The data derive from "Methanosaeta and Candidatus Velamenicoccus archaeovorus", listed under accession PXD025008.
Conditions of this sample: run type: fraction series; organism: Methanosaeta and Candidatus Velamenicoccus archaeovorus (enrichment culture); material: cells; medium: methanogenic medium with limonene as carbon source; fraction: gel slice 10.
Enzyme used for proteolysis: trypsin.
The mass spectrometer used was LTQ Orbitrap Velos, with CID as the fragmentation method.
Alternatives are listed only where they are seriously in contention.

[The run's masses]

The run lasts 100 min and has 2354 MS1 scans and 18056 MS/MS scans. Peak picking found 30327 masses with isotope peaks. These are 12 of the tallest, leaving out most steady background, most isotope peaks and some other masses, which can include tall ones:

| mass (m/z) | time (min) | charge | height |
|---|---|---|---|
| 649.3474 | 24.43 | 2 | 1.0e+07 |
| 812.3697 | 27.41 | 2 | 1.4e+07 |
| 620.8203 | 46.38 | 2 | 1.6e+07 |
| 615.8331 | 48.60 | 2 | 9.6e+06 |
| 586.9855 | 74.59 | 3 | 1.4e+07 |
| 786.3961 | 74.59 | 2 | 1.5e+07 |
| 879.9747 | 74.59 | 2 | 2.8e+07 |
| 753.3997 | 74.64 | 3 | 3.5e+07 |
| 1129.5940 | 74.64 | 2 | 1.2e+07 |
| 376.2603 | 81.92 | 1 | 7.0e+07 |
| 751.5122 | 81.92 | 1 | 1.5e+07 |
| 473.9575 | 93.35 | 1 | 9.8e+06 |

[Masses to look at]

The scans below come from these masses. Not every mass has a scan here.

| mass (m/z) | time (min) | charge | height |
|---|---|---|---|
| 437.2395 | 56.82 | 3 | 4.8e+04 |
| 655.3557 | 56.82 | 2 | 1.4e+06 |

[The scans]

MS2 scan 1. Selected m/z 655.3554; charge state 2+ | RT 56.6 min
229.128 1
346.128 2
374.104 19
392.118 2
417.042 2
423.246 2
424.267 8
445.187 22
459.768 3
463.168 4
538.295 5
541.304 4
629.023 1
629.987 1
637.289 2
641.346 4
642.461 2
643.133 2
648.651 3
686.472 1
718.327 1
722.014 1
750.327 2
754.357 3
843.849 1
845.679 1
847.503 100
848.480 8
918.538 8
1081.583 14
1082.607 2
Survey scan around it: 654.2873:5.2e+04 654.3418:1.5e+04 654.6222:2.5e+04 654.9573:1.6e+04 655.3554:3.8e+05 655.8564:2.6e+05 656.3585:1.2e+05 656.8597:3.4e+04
Proposed sequence: EVYAPVIDLYK
Certainty: 99%
Could also be: -
Ion assignments:
847.503	y7+
1081.583	y9+
918.538	y8+
424.267	y7++
538.295	y4+
541.304	y9++
641.346	b6-H2O+
459.768	y8++
423.246	y3+
229.128	b2+

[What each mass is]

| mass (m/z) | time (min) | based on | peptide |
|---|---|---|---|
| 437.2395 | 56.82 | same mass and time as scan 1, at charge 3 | EVYAPVIDLYK |
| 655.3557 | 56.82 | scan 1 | EVYAPVIDLYK |